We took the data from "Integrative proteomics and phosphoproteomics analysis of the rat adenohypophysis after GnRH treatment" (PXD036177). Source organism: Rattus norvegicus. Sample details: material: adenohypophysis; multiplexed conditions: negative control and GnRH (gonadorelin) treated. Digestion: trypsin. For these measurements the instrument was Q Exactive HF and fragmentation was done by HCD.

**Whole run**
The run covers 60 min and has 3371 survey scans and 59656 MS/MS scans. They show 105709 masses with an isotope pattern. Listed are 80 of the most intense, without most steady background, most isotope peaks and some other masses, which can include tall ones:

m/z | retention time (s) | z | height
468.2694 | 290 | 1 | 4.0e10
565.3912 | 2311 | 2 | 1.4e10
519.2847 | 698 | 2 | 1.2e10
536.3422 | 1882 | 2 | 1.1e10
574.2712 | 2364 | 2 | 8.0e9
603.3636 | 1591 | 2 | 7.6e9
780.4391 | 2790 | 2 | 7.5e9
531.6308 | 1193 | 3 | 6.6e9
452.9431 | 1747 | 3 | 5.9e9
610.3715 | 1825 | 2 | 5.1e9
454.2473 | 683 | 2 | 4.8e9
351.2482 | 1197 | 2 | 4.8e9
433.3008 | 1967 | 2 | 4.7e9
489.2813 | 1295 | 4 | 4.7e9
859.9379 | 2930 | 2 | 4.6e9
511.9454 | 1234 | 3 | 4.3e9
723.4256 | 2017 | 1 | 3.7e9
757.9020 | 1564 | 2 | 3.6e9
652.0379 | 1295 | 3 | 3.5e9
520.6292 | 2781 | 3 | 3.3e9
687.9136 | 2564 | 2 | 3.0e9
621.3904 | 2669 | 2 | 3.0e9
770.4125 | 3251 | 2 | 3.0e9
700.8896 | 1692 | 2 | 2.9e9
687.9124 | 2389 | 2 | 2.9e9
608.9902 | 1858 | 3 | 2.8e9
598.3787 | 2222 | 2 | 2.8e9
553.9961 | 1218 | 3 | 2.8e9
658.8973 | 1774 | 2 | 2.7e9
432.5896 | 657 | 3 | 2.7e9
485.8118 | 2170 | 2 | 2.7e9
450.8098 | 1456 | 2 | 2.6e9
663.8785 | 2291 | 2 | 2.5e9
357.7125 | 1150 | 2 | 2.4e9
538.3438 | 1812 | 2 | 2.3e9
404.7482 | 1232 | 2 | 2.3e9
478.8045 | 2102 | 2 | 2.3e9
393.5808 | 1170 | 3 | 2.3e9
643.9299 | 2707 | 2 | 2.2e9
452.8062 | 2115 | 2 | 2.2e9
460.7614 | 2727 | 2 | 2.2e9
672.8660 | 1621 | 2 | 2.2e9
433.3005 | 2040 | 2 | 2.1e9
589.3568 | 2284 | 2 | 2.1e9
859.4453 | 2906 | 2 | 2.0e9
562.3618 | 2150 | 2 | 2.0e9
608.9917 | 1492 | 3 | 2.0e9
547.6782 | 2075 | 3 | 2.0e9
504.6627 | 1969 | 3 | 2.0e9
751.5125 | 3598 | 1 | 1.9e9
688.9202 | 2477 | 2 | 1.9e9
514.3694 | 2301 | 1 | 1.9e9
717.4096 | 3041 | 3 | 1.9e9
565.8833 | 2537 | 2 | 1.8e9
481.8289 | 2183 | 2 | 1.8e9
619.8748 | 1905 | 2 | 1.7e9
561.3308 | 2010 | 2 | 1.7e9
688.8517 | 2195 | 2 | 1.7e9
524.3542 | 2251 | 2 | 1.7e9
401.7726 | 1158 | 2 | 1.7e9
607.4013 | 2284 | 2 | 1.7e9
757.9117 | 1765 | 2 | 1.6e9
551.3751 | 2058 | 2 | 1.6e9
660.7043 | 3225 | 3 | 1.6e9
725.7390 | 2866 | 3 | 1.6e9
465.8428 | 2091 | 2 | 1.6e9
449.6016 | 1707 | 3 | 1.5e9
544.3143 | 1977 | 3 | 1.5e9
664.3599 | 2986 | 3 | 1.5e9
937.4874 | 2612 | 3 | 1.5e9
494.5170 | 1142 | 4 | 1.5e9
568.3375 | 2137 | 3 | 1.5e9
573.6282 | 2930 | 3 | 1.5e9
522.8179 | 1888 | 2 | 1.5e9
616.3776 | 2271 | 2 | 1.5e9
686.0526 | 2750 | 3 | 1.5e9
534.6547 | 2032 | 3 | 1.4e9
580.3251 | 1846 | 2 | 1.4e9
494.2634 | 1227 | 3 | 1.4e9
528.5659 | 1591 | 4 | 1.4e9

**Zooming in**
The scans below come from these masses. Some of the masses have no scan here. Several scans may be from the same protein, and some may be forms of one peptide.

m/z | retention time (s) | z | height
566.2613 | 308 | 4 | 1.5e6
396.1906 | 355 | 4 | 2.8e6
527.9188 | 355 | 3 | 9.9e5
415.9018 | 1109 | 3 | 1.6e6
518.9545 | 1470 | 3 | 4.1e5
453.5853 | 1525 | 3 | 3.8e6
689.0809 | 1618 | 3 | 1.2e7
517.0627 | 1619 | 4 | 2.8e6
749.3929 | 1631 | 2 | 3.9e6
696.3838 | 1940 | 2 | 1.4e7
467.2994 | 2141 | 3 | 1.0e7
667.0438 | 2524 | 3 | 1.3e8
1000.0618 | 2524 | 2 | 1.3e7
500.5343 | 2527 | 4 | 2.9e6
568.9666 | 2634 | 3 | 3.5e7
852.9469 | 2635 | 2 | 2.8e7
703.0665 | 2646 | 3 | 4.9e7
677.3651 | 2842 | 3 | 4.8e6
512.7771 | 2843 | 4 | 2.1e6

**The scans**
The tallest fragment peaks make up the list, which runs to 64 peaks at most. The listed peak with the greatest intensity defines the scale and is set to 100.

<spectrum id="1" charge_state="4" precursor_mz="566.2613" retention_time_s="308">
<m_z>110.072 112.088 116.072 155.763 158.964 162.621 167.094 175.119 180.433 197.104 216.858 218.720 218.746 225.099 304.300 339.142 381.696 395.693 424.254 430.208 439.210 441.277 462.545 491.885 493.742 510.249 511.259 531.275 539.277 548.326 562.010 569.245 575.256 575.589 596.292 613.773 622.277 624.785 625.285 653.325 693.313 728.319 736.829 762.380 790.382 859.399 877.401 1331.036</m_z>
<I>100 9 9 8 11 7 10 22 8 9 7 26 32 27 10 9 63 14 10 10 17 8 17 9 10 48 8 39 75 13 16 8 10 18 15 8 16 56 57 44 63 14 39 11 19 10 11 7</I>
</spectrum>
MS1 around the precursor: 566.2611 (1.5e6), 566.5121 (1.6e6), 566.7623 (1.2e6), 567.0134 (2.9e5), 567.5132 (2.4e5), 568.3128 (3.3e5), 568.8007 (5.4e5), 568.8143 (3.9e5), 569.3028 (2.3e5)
Fragment assignments:
175.119 → y1 +R
531.275 → y4 +PVC(cam)
510.249 → y8(2+)
624.785 → y11(2+) +GGD
693.313 → y12(2+) +H
462.545 → y12(3+)
736.829 → y13(2+) +S
575.256 → y16(3+) +GGH
424.254 → b2 +(tmt)-GH
539.277 → b3 +D
596.292 → b4 +G
653.325 → b5 +G
790.382 → b6 +H
395.693 → b6(2+)
439.210 → b7(2+) +S
622.277 → b11(2+)
728.319 → y13-17(2+)
859.399 → b7-18
430.208 → b7-18(2+)
562.010 → parent-17(4+)
197.104 → int HS-28
225.099 → int HS
339.142 → int GGHS
110.072 → imm. H
112.088 → imm. R-17
575.589 → y16(3+) isotope
625.285 → y11(2+) isotope
Peptide call: (tmt)-GHDGGHSHGGDMSNRPVC(cam)R
Match probability: 99%

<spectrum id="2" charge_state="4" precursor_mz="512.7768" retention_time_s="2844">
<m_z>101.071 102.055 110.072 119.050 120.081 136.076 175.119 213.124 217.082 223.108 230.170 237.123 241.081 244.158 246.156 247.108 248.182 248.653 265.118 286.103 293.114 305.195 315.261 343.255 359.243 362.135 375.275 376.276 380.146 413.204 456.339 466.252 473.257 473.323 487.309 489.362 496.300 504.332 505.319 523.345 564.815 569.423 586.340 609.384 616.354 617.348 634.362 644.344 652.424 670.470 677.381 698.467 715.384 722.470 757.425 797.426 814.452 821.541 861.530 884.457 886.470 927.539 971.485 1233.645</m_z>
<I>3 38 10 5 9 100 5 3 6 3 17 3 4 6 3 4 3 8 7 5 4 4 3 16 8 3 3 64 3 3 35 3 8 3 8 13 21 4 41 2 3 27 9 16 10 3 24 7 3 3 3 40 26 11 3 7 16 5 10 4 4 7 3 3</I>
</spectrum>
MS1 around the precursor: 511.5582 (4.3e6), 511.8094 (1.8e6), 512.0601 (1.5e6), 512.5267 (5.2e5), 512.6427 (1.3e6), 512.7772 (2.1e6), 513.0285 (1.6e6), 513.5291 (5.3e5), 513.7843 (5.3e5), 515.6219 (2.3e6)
Fragment assignments:
376.276 → y1 +K(tmt)
505.319 → y2 +E
634.362 → y3 +E
797.426 → y4 +Y
884.457 → y5 +S
971.485 → y6 +S
343.255 → b1 +(tmt)-L
456.339 → b2 +L
569.423 → b3 +L
698.467 → b4 +E
861.530 → b5 +Y
487.309 → y2-18
244.158 → y2-18(2+)
616.354 → y3-18
315.261 → a1
670.470 → a4
217.082 → int TD
237.123 → int YT-28
247.108 → int YT-18
265.118 → int YT
293.114 → int EY
362.135 → int YTD-18
380.146 → int YTD
102.055 → imm. E
136.076 → imm. Y
230.170 → cleaved tag
Peptide call: (tmt)-LLLEYTDSSYEEK(tmt)
Match probability: 99%

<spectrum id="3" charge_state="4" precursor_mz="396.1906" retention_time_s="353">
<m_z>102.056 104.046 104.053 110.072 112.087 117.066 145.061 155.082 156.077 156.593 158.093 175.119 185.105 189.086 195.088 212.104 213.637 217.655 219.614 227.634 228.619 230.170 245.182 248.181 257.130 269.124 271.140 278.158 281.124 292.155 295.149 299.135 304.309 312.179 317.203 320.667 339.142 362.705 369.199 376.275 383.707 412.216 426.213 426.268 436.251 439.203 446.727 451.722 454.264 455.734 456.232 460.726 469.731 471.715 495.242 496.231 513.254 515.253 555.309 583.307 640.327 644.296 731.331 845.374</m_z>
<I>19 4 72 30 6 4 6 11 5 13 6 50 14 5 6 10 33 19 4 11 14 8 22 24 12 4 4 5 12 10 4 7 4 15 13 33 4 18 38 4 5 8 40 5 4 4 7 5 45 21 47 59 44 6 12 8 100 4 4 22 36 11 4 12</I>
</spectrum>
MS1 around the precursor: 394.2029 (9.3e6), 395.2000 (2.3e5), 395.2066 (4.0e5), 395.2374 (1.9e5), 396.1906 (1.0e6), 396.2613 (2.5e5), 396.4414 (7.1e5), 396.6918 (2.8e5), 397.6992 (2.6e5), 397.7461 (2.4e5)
Fragment assignments:
175.119 → y1 +R
312.179 → y2 +H
156.593 → y2(2+)
369.199 → y3 +G
185.105 → y3(2+)
456.232 → y4 +S
228.619 → y4(2+)
513.254 → y5 +G
257.130 → y5(2+)
644.296 → y6 +M
731.331 → y7 +S
845.374 → y9 +GG
471.715 → y10(2+) +P
317.203 → b1 +(tmt)-S
454.264 → b2 +H
227.634 → b2(2+)
583.307 → b3 +E
292.155 → b3(2+)
640.327 → b4 +G
320.667 → b4(2+)
426.213 → b7(2+) +PGG
469.731 → b8(2+) +S
158.093 → y1-17
295.149 → y2-17
439.203 → y4-17
219.614 → y4-18(2+)
495.242 → y5-18
496.231 → y5-17
436.251 → b2-18
460.726 → b8-18(2+)
426.268 → a2
555.309 → a3
117.066 → int GS-28
145.061 → int GS
155.082 → int GP
195.088 → int GH
212.104 → int GPG
269.124 → int GPGG
299.135 → int PGGS
339.142 → int GSGH
102.056 → imm. E
104.053 → imm. M
110.072 → imm. H
112.087 → imm. R-17
230.170 → cleaved tag
Peptide call: (tmt)-SHEGPGGSMGSGHR
Match probability: 99%

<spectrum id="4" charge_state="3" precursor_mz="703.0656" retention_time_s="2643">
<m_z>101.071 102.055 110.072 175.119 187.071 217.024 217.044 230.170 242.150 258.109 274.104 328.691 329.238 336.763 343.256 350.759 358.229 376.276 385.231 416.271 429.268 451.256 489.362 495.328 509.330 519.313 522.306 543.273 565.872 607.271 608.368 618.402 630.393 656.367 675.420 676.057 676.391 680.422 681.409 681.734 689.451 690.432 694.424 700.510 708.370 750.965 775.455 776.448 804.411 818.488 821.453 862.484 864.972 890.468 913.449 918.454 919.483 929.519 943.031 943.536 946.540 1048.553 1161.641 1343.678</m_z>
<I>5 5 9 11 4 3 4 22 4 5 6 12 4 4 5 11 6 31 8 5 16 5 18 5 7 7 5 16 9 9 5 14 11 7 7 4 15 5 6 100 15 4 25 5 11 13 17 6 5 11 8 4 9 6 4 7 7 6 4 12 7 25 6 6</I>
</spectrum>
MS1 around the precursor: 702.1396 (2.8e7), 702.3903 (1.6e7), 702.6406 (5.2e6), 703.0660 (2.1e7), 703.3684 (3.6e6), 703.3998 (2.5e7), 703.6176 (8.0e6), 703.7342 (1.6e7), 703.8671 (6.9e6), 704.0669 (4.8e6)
Fragment assignments:
376.276 → y1 +K(tmt)
489.362 → y2 +I
618.402 → y3 +E
689.451 → y4 +A
818.488 → y5 +E
946.540 → y6 +Q
329.238 → b1 +(tmt)-V
416.271 → b2 +S
676.391 → b4 +PY
775.455 → b5 +V
862.484 → b6 +S
1048.553 → b8 +GE
1161.641 → b9 +I
929.519 → y6-17
274.104 → int SGE
101.071 → imm. Q
102.055 → imm. E
230.170 → cleaved tag
Peptide call: (tmt)-VSPYVSGEIQEAEIK(tmt)
Match probability: 90%
Close rivals: (tmt)-LK(tmt)PGYLEQLPGMM(ox)R (prob. 5%)
More than one peptide fits the precursor and some of the fragments.
Likely interfering peptide: (tmt)-QAPYDNLNDK(tmt)DQELGEYLAR, 4+, precursor 703.37. Ions: y1 175.119, b2 429.268, y4 522.306, y6 708.370, b5 804.411, y7 821.453, b6 918.454

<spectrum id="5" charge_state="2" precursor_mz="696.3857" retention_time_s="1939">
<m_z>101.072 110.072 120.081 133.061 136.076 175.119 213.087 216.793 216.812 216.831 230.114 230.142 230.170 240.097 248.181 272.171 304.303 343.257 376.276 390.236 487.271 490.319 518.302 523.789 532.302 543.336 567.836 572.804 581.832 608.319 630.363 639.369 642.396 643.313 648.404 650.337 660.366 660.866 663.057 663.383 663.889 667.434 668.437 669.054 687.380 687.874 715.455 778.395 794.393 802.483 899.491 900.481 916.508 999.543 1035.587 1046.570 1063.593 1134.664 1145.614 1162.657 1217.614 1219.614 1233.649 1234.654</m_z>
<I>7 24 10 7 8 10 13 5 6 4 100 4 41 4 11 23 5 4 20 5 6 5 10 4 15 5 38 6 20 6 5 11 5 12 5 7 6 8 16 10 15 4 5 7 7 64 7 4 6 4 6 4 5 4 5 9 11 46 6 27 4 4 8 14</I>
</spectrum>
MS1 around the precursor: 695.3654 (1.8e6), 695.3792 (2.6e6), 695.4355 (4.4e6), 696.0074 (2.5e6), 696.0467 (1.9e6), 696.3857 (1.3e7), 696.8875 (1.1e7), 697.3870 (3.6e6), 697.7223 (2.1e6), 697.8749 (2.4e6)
Fragment assignments:
133.061 → y1 +N
230.114 → y2 +P
900.481 → y9
999.543 → y10 +V
648.404 → b3 +(tmt)-YVR
802.483 → b5 +PG
916.508 → b7 +GG
1063.593 → b8 +F
532.302 → b8(2+)
1162.657 → b9 +V
581.832 → b9(2+)
630.363 → b10(2+) +P
213.087 → y2-17
899.491 → b7-17
1046.570 → b8-17
523.789 → b8-17(2+)
1145.614 → b9-17
1134.664 → a9
687.380 → parent-18(2+)
687.874 → parent-17(2+)
120.081 → imm. F
136.076 → imm. Y
230.170 → cleaved tag
Peptide call: (tmt)-YVRPGGGFVPN
Match probability: 99%

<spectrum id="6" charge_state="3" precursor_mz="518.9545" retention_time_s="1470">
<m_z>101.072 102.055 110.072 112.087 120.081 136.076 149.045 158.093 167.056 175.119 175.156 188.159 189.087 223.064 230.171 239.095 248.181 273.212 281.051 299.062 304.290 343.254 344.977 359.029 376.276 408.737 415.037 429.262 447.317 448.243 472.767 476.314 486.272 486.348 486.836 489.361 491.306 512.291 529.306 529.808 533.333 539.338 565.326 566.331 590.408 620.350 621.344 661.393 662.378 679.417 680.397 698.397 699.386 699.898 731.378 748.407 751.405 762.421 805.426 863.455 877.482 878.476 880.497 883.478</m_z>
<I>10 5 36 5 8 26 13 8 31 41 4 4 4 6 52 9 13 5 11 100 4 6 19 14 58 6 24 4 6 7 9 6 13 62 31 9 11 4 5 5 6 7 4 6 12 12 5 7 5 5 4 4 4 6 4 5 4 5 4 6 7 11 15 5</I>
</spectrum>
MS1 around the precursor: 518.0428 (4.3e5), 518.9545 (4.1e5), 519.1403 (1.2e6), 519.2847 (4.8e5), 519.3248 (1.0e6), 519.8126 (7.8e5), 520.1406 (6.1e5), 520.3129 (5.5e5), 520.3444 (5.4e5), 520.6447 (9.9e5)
Fragment assignments:
376.276 → y1 +K(tmt)
491.306 → y2 +D
620.350 → y3 +E
805.426 → y5 +GQ
476.314 → b2 +(tmt)-FV
533.333 → b3 +G
661.393 → b4 +Q
748.407 → b5 +S
731.378 → y4-17
512.291 → parent-18(3+)
101.072 → imm. Q
102.055 → imm. E
120.081 → imm. F
230.171 → cleaved tag
Peptide call: (tmt)-FVGQSGQEDK(tmt) via the M+2 peak
Match probability: 90%

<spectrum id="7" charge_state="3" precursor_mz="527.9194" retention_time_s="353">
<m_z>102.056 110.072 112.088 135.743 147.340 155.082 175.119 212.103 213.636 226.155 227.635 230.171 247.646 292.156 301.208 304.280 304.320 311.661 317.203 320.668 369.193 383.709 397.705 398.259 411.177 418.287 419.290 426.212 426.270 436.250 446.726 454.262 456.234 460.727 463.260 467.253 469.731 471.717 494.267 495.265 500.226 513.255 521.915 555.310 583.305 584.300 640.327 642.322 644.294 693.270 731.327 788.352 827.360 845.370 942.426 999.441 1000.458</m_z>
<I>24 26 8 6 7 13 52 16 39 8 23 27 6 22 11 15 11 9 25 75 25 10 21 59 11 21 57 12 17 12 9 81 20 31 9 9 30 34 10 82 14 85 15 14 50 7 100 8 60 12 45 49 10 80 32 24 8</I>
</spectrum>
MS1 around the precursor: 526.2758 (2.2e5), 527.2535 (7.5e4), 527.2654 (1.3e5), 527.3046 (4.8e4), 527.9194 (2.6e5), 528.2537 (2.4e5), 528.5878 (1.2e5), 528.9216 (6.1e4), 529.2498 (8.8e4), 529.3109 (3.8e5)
The same neutral mass as scan 3, in a different charge state and at about the same time. Recurring here: scan 3's b8(2+), y1, y4, y5, y6, y7, y9 and y10(2+).
Fragment assignments:
175.119 → y1 +R
456.234 → y4 +SGH
513.255 → y5 +G
644.294 → y6 +M
731.327 → y7 +S
788.352 → y8 +G
845.370 → y9 +G
942.426 → y10 +P
471.717 → y10(2+)
999.441 → y11 +G
500.226 → y11(2+)
317.203 → b1 +(tmt)-S
454.262 → b2 +H
227.635 → b2(2+)
583.305 → b3 +E
292.156 → b3(2+)
640.327 → b4 +G
320.668 → b4(2+)
397.705 → b6(2+) +PG
426.212 → b7(2+) +G
469.731 → b8(2+) +S
827.360 → y9-18
436.250 → b2-18
311.661 → b4-18(2+)
460.727 → b8-18(2+)
426.270 → a2
555.310 → a3
521.915 → parent-18(3+)
155.082 → int GP
212.103 → int GPG
102.056 → imm. E
110.072 → imm. H
112.088 → imm. R-17
230.171 → cleaved tag
Peptide call: (tmt)-SHEGPGGSMGSGHR
Match probability: 99%

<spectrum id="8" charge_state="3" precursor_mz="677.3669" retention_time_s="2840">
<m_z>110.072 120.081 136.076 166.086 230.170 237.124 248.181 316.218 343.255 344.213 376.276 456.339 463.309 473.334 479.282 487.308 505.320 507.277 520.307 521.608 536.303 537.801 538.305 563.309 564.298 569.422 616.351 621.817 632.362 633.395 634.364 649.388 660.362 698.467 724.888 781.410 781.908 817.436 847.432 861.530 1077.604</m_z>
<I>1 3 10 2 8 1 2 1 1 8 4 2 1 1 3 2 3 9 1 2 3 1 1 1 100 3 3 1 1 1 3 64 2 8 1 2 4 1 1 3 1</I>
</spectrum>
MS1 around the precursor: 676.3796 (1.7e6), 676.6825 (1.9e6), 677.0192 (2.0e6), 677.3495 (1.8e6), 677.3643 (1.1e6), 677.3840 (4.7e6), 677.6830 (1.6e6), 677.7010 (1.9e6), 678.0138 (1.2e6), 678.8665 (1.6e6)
Fragment assignments:
376.276 → y1 +K(tmt)
505.320 → y2 +E
634.364 → y3 +E
343.255 → b1 +(tmt)-L
456.339 → b2 +L
569.422 → b3 +L
698.467 → b4 +E
861.530 → b5 +Y
1077.604 → b7 +TD
487.308 → y2-18
616.351 → y3-18
136.076 → imm. Y
230.170 → cleaved tag
Peptide call: (tmt)-LLLEYTDS(-h2o)SYEEK(tmt)
Match probability: 15%
Close rivals: (tmt)-LLLEYTDSS(-h2o)YEEK(tmt) (prob. 15%)
The site of the modification is ambiguous.

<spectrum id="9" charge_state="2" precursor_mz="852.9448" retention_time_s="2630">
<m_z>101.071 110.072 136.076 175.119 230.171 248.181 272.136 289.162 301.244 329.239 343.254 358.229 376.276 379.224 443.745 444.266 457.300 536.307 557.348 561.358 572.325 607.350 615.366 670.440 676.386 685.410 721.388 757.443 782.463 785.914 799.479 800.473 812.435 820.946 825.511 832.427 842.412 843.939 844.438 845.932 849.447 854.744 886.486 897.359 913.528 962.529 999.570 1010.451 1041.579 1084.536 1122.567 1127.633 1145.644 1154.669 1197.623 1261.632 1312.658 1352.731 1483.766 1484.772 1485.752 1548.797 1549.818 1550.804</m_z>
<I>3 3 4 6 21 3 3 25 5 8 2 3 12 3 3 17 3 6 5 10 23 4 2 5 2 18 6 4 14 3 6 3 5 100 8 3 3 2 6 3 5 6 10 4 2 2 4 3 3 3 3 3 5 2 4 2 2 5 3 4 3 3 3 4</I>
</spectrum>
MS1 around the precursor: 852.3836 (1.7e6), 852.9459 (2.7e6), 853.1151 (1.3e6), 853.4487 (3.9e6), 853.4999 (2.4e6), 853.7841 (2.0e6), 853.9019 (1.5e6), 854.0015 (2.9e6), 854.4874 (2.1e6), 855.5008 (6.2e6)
Fragment assignments:
175.119 → y1 +R
289.162 → y2 +N
1261.632 → y10
329.239 → b1 +(tmt)-V
444.266 → b2 +D
557.348 → b3 +I
670.440 → b4 +L
799.479 → b5 +E
913.528 → b6 +N
1041.579 → b7 +Q
1154.669 → b8 +L
272.136 → y2-17
842.412 → y7-64
1084.536 → y9-64
1197.623 → y10-64
1312.658 → y11-64
1352.731 → b10-64
301.244 → a1
820.946 → parent-64(2+)
843.939 → parent-18(2+)
844.438 → parent-17(2+)
101.071 → imm. Q
230.171 → cleaved tag
Peptide call: (tmt)-VDILENQLM(ox)DNR
Match probability: 99%

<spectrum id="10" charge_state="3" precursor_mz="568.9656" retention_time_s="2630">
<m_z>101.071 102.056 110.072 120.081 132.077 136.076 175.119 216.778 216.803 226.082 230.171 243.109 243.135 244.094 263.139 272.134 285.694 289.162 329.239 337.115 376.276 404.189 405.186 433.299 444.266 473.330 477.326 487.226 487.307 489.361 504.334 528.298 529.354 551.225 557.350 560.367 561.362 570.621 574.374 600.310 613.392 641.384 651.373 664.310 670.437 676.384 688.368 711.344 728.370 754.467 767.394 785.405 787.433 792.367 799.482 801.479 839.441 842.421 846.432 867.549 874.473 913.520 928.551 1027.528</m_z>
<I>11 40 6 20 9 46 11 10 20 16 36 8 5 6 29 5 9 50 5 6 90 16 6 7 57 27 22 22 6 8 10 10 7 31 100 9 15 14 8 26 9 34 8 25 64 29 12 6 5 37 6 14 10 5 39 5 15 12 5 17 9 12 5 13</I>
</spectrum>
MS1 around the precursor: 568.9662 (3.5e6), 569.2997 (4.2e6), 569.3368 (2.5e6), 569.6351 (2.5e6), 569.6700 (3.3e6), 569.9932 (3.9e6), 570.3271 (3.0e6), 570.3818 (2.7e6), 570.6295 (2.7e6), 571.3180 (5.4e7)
Same neutral mass as scan 9, at another charge and at about the same time. The peaks in common include that scan's b1, b2, b3, b4, b5, b6, y1 and y2.
Fragment assignments:
175.119 → y1 +R
289.162 → y2 +N
404.189 → y3 +D
551.225 → y4 +M(ox)
664.310 → y5 +L
792.367 → y6 +Q
329.239 → b1 +(tmt)-V
444.266 → b2 +D
557.350 → b3 +I
670.437 → b4 +L
799.482 → b5 +E
913.520 → b6 +N
272.134 → y2-17
487.226 → y4-64
600.310 → y5-64
728.370 → y6-64
529.354 → a3
101.071 → imm. Q
102.056 → imm. E
230.171 → cleaved tag
Peptide call: (tmt)-VDILENQLM(ox)DNR
Match probability: 99%

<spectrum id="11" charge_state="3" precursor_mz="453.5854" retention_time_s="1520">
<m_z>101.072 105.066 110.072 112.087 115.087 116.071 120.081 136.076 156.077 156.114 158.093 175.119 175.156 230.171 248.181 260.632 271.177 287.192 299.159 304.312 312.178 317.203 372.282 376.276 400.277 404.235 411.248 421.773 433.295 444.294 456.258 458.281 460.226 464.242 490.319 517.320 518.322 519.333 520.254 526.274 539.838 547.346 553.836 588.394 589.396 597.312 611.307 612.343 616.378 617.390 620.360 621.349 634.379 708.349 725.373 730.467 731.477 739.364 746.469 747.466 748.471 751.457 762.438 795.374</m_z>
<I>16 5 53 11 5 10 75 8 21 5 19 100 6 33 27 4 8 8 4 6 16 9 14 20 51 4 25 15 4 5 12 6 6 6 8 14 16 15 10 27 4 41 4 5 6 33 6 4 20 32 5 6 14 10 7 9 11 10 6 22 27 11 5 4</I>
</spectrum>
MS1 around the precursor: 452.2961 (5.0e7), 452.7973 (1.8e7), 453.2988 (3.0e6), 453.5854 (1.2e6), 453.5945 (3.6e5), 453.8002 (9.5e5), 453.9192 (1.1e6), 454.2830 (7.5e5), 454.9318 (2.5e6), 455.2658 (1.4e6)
Fragment assignments:
175.119 → y1 +R
312.178 → y2 +H
411.248 → y3 +V
526.274 → y4 +D
597.312 → y5 +A
299.159 → y5(2+)
725.373 → y6 +Q
287.192 → b1 +(tmt)-G
400.277 → b2 +I
547.346 → b3 +F
634.379 → b4 +S
762.438 → b5 +Q
158.093 → y1-17
708.349 → y6-17
795.374 → y7-17
372.282 → a2
101.072 → imm. Q
110.072 → imm. H
112.087 → imm. R-17
120.081 → imm. F
230.171 → cleaved tag
Peptide call: (tmt)-GIFSQADVHR
Match probability: 99%

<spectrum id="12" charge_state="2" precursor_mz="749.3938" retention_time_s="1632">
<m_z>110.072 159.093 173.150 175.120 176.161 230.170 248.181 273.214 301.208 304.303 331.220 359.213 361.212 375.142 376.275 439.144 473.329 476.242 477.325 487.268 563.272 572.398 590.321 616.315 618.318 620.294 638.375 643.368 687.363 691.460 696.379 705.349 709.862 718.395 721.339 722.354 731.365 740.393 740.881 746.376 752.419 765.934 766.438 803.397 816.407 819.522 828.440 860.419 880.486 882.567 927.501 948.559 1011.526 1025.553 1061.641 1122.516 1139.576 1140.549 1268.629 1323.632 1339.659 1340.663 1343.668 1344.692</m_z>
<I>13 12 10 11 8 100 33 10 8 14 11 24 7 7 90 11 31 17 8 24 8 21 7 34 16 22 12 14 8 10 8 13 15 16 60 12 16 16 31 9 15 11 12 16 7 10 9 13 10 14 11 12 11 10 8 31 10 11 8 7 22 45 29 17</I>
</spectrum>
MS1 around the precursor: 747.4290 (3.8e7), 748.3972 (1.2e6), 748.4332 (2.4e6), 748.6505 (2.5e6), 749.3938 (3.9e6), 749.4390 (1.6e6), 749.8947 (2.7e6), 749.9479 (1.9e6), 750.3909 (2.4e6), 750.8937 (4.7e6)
Fragment assignments:
376.275 → y1 +K(tmt)
638.375 → y3 +FD
752.419 → y4 +N
880.486 → y5 +Q
1011.526 → y6 +M
1139.576 → y7 +Q
359.213 → b1 +(tmt)-E
487.268 → b2 +Q
618.318 → b3 +M
746.376 → b4 +Q
860.419 → b5 +N
1122.516 → b7 +FD
331.220 → a1
590.321 → a3
740.393 → parent-18(2+)
740.881 → parent-17(2+)
230.170 → cleaved tag
Peptide call: (tmt)-EQMQNFDK(tmt)
Match probability: 99%

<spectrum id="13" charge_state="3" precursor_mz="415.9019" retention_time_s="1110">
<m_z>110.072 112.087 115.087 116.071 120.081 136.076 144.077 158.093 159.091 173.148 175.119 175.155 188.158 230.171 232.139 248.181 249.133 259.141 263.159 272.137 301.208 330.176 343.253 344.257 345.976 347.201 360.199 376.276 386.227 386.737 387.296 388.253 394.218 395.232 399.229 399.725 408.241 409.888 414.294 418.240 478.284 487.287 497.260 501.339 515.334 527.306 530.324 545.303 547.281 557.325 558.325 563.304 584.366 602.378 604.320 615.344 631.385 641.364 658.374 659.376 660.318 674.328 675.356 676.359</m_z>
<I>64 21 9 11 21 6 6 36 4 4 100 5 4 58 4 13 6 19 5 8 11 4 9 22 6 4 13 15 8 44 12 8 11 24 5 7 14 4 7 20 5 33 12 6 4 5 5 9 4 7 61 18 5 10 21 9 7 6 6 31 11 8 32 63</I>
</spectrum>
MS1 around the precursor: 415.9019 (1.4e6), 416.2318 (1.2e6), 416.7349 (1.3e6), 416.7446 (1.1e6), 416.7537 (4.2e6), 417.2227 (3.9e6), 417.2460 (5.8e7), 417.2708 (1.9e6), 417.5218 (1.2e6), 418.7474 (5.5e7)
Fragment assignments:
175.119 → y1 +R
232.139 → y2 +G
360.199 → y3 +Q
497.260 → y4 +H
249.133 → y4(2+)
301.208 → b1 +(tmt)-A
414.294 → b2 +I
515.334 → b3 +T
602.378 → b4 +S
158.093 → y1-17
584.366 → b4-18
110.072 → imm. H
112.087 → imm. R-17
120.081 → imm. F
230.171 → cleaved tag
Peptide call: (tmt)-AITSFHQGR
Match probability: 99%

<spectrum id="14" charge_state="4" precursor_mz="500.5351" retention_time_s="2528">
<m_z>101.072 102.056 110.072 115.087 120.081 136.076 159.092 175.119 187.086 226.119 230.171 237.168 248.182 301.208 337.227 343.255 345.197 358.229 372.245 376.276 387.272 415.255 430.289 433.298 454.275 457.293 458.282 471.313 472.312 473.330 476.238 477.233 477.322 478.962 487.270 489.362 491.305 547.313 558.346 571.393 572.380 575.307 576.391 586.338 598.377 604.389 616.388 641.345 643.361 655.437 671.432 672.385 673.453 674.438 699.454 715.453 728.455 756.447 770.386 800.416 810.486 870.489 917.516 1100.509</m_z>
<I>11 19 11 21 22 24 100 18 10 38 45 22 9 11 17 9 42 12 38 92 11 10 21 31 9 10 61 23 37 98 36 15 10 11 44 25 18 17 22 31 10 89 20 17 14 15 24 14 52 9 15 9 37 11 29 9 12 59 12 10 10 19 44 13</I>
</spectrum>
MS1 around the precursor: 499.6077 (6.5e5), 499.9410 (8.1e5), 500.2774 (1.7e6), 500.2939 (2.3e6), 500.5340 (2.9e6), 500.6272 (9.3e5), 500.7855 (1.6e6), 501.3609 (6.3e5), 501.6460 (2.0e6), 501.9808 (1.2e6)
Fragment assignments:
376.276 → y1 +K(tmt)
489.362 → y2 +L
576.391 → y3 +S
673.453 → y4 +P
337.227 → y4(2+)
558.346 → y8(2+)
358.229 → b1 +(tmt)-Q
487.270 → b2 +E
641.345 → b4 +PG
770.386 → b5 +E
1100.509 → b8 +NSE
655.437 → y4-18
101.072 → imm. Q
102.056 → imm. E
230.171 → cleaved tag
Peptide call: (tmt)-QEPGENSEILPSLK(tmt)
Match probability: 99%

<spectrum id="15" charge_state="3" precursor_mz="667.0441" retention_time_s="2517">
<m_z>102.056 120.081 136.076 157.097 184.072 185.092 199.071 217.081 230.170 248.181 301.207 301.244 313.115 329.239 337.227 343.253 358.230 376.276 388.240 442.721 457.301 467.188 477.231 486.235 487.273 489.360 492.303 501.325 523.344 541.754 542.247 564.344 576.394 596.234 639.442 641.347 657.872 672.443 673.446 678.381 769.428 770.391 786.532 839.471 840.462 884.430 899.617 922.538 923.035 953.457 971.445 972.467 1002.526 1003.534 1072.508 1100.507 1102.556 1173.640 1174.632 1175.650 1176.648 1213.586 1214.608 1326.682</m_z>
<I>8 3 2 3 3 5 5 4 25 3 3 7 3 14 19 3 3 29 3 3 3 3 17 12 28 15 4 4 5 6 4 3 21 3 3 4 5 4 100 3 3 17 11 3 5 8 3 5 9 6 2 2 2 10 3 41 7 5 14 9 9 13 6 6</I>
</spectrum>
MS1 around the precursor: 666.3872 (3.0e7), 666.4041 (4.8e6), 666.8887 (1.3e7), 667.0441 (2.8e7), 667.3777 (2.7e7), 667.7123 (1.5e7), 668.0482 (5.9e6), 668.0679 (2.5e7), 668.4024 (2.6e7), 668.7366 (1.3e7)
Same neutral mass as scan 14, in a different charge state and at about the same time. Shared peaks include that scan's b4, b5, b8, y1, y2, y3, y4 and y4(2+).
Fragment assignments:
376.276 → y1 +K(tmt)
489.360 → y2 +L
576.394 → y3 +S
673.446 → y4 +P
337.227 → y4(2+)
786.532 → y5 +L
899.617 → y6 +I
358.230 → b1 +(tmt)-Q
487.273 → b2 +E
641.347 → b4 +PG
770.391 → b5 +E
884.430 → b6 +N
1100.507 → b8 +SE
1213.586 → b9 +I
1326.682 → b10 +L
953.457 → b7-18
1072.508 → a8
157.097 → int PS-28
185.092 → int PS
199.071 → int SE-18
217.081 → int SE
102.056 → imm. E
230.170 → cleaved tag
Peptide call: (tmt)-QEPGENSEILPSLK(tmt)
Match probability: 99%

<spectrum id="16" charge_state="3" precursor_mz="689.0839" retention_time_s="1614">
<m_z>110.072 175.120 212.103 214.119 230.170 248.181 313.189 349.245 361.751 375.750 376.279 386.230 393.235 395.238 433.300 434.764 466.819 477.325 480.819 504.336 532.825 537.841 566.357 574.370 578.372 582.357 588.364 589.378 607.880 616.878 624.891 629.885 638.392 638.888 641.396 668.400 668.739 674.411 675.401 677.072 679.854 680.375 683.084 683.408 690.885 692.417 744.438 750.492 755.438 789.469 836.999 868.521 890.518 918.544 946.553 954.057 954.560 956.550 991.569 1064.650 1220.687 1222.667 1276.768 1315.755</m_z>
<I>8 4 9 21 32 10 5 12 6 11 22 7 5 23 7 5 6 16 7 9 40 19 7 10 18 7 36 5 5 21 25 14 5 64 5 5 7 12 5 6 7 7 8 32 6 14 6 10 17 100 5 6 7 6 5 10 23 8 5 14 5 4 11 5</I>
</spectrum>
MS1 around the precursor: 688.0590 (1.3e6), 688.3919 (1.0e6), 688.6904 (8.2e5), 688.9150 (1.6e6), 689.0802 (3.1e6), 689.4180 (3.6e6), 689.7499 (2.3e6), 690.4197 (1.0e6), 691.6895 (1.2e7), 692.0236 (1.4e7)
Fragment assignments:
376.279 → y1 +K(tmt)
477.325 → y2 +T
578.372 → y3 +T
692.417 → y4 +N
789.469 → y5 +P
395.238 → y5(2+)
890.518 → y6 +T
991.569 → y7 +T
1315.755 → y10 +PLN
836.999 → y11(2+) +K(tmt)
393.235 → b1 +(tmt)-Y
750.492 → b2 +K(tmt)
375.750 → b2(2+)
480.819 → b4(2+) +PL
537.841 → b5(2+) +N
588.364 → b6(2+) +T
1276.768 → b7 +T
638.888 → b7(2+)
744.438 → b9(2+) +PN
674.411 → y4-18
386.230 → y5-18(2+)
629.885 → b7-18(2+)
683.084 → parent-18(3+)
683.408 → parent-17(3+)
212.103 → int PN
230.170 → cleaved tag
Peptide call: (tmt)-YK(tmt)PLNTTPNTTK(tmt)
Match probability: 99%

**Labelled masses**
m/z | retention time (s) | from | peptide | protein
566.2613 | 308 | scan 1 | (tmt)-GHDGGHSHGGDMSNRPVC(cam)R | Ppp1r10
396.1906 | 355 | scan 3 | (tmt)-SHEGPGGSMGSGHR | Ppp1r10
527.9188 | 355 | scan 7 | (tmt)-SHEGPGGSMGSGHR | Ppp1r10
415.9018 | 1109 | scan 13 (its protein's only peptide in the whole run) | (tmt)-AITSFHQGR | Ddx54 (rests on one peptide)
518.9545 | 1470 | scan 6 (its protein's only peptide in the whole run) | (tmt)-FVGQSGQEDK(tmt) via the M+2 peak | Ddx54 (rests on one peptide)
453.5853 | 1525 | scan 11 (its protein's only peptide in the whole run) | (tmt)-GIFSQADVHR | Rel (rests on one peptide)
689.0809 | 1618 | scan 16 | (tmt)-YK(tmt)PLNTTPNTTK(tmt) | Ppp1r10
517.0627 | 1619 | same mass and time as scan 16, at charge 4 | (tmt)-YK(tmt)PLNTTPNTTK(tmt) | Ppp1r10
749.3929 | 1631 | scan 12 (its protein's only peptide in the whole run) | (tmt)-EQMQNFDK(tmt) | Dennd5a (rests on one peptide)
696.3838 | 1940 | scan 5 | (tmt)-YVRPGGGFVPN | Gpx3 (or a close relative)
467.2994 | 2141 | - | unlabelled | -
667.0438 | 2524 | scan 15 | (tmt)-QEPGENSEILPSLK(tmt) | Gpx3
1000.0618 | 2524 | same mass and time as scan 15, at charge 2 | (tmt)-QEPGENSEILPSLK(tmt) | Gpx3
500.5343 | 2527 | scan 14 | (tmt)-QEPGENSEILPSLK(tmt) | Gpx3
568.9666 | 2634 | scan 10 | (tmt)-VDILENQLM(ox)DNR | Gstm7
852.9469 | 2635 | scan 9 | (tmt)-VDILENQLM(ox)DNR | Gstm7
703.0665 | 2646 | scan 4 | (tmt)-VSPYVSGEIQEAEIK(tmt) | -
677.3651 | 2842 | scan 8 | (tmt)-LLLEYTDS(-h2o)SYEEK(tmt) (only a guess) | Gstm7 (or a close relative), if the peptide is right
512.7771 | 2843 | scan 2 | (tmt)-LLLEYTDSSYEEK(tmt) | Gstm7 (or a close relative)

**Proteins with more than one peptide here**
- Scans 1, 3, 7 and 16: 3 peptides of Serine/threonine-protein phosphatase 1 regulatory subunit 10 (Ppp1r10, O55000). These scans cover residues 263-274, 767-780 and 827-845 of its 872 residues.
- Scans 2, 9 and 10: 2 peptides of Glutathione S-transferase Mu 7 (Gstm7, P08009). These scans cover residues 19-31 and 97-108 of its 218 residues. 1 of the peptides could also come from a close relative. Scan 8 may belong here too.
- Scans 5, 14 and 15: 2 peptides of Glutathione peroxidase 3 (Gpx3, P23764). These scans cover residues 107-131 of its 226 residues. 1 of the peptides could also come from a close relative.
- Scans 6 and 13: 2 peptides of ATP-dependent RNA helicase DDX54 (Ddx54, D3ZHY6). These scans cover residues 627-635 and 757-766 of its 900 residues.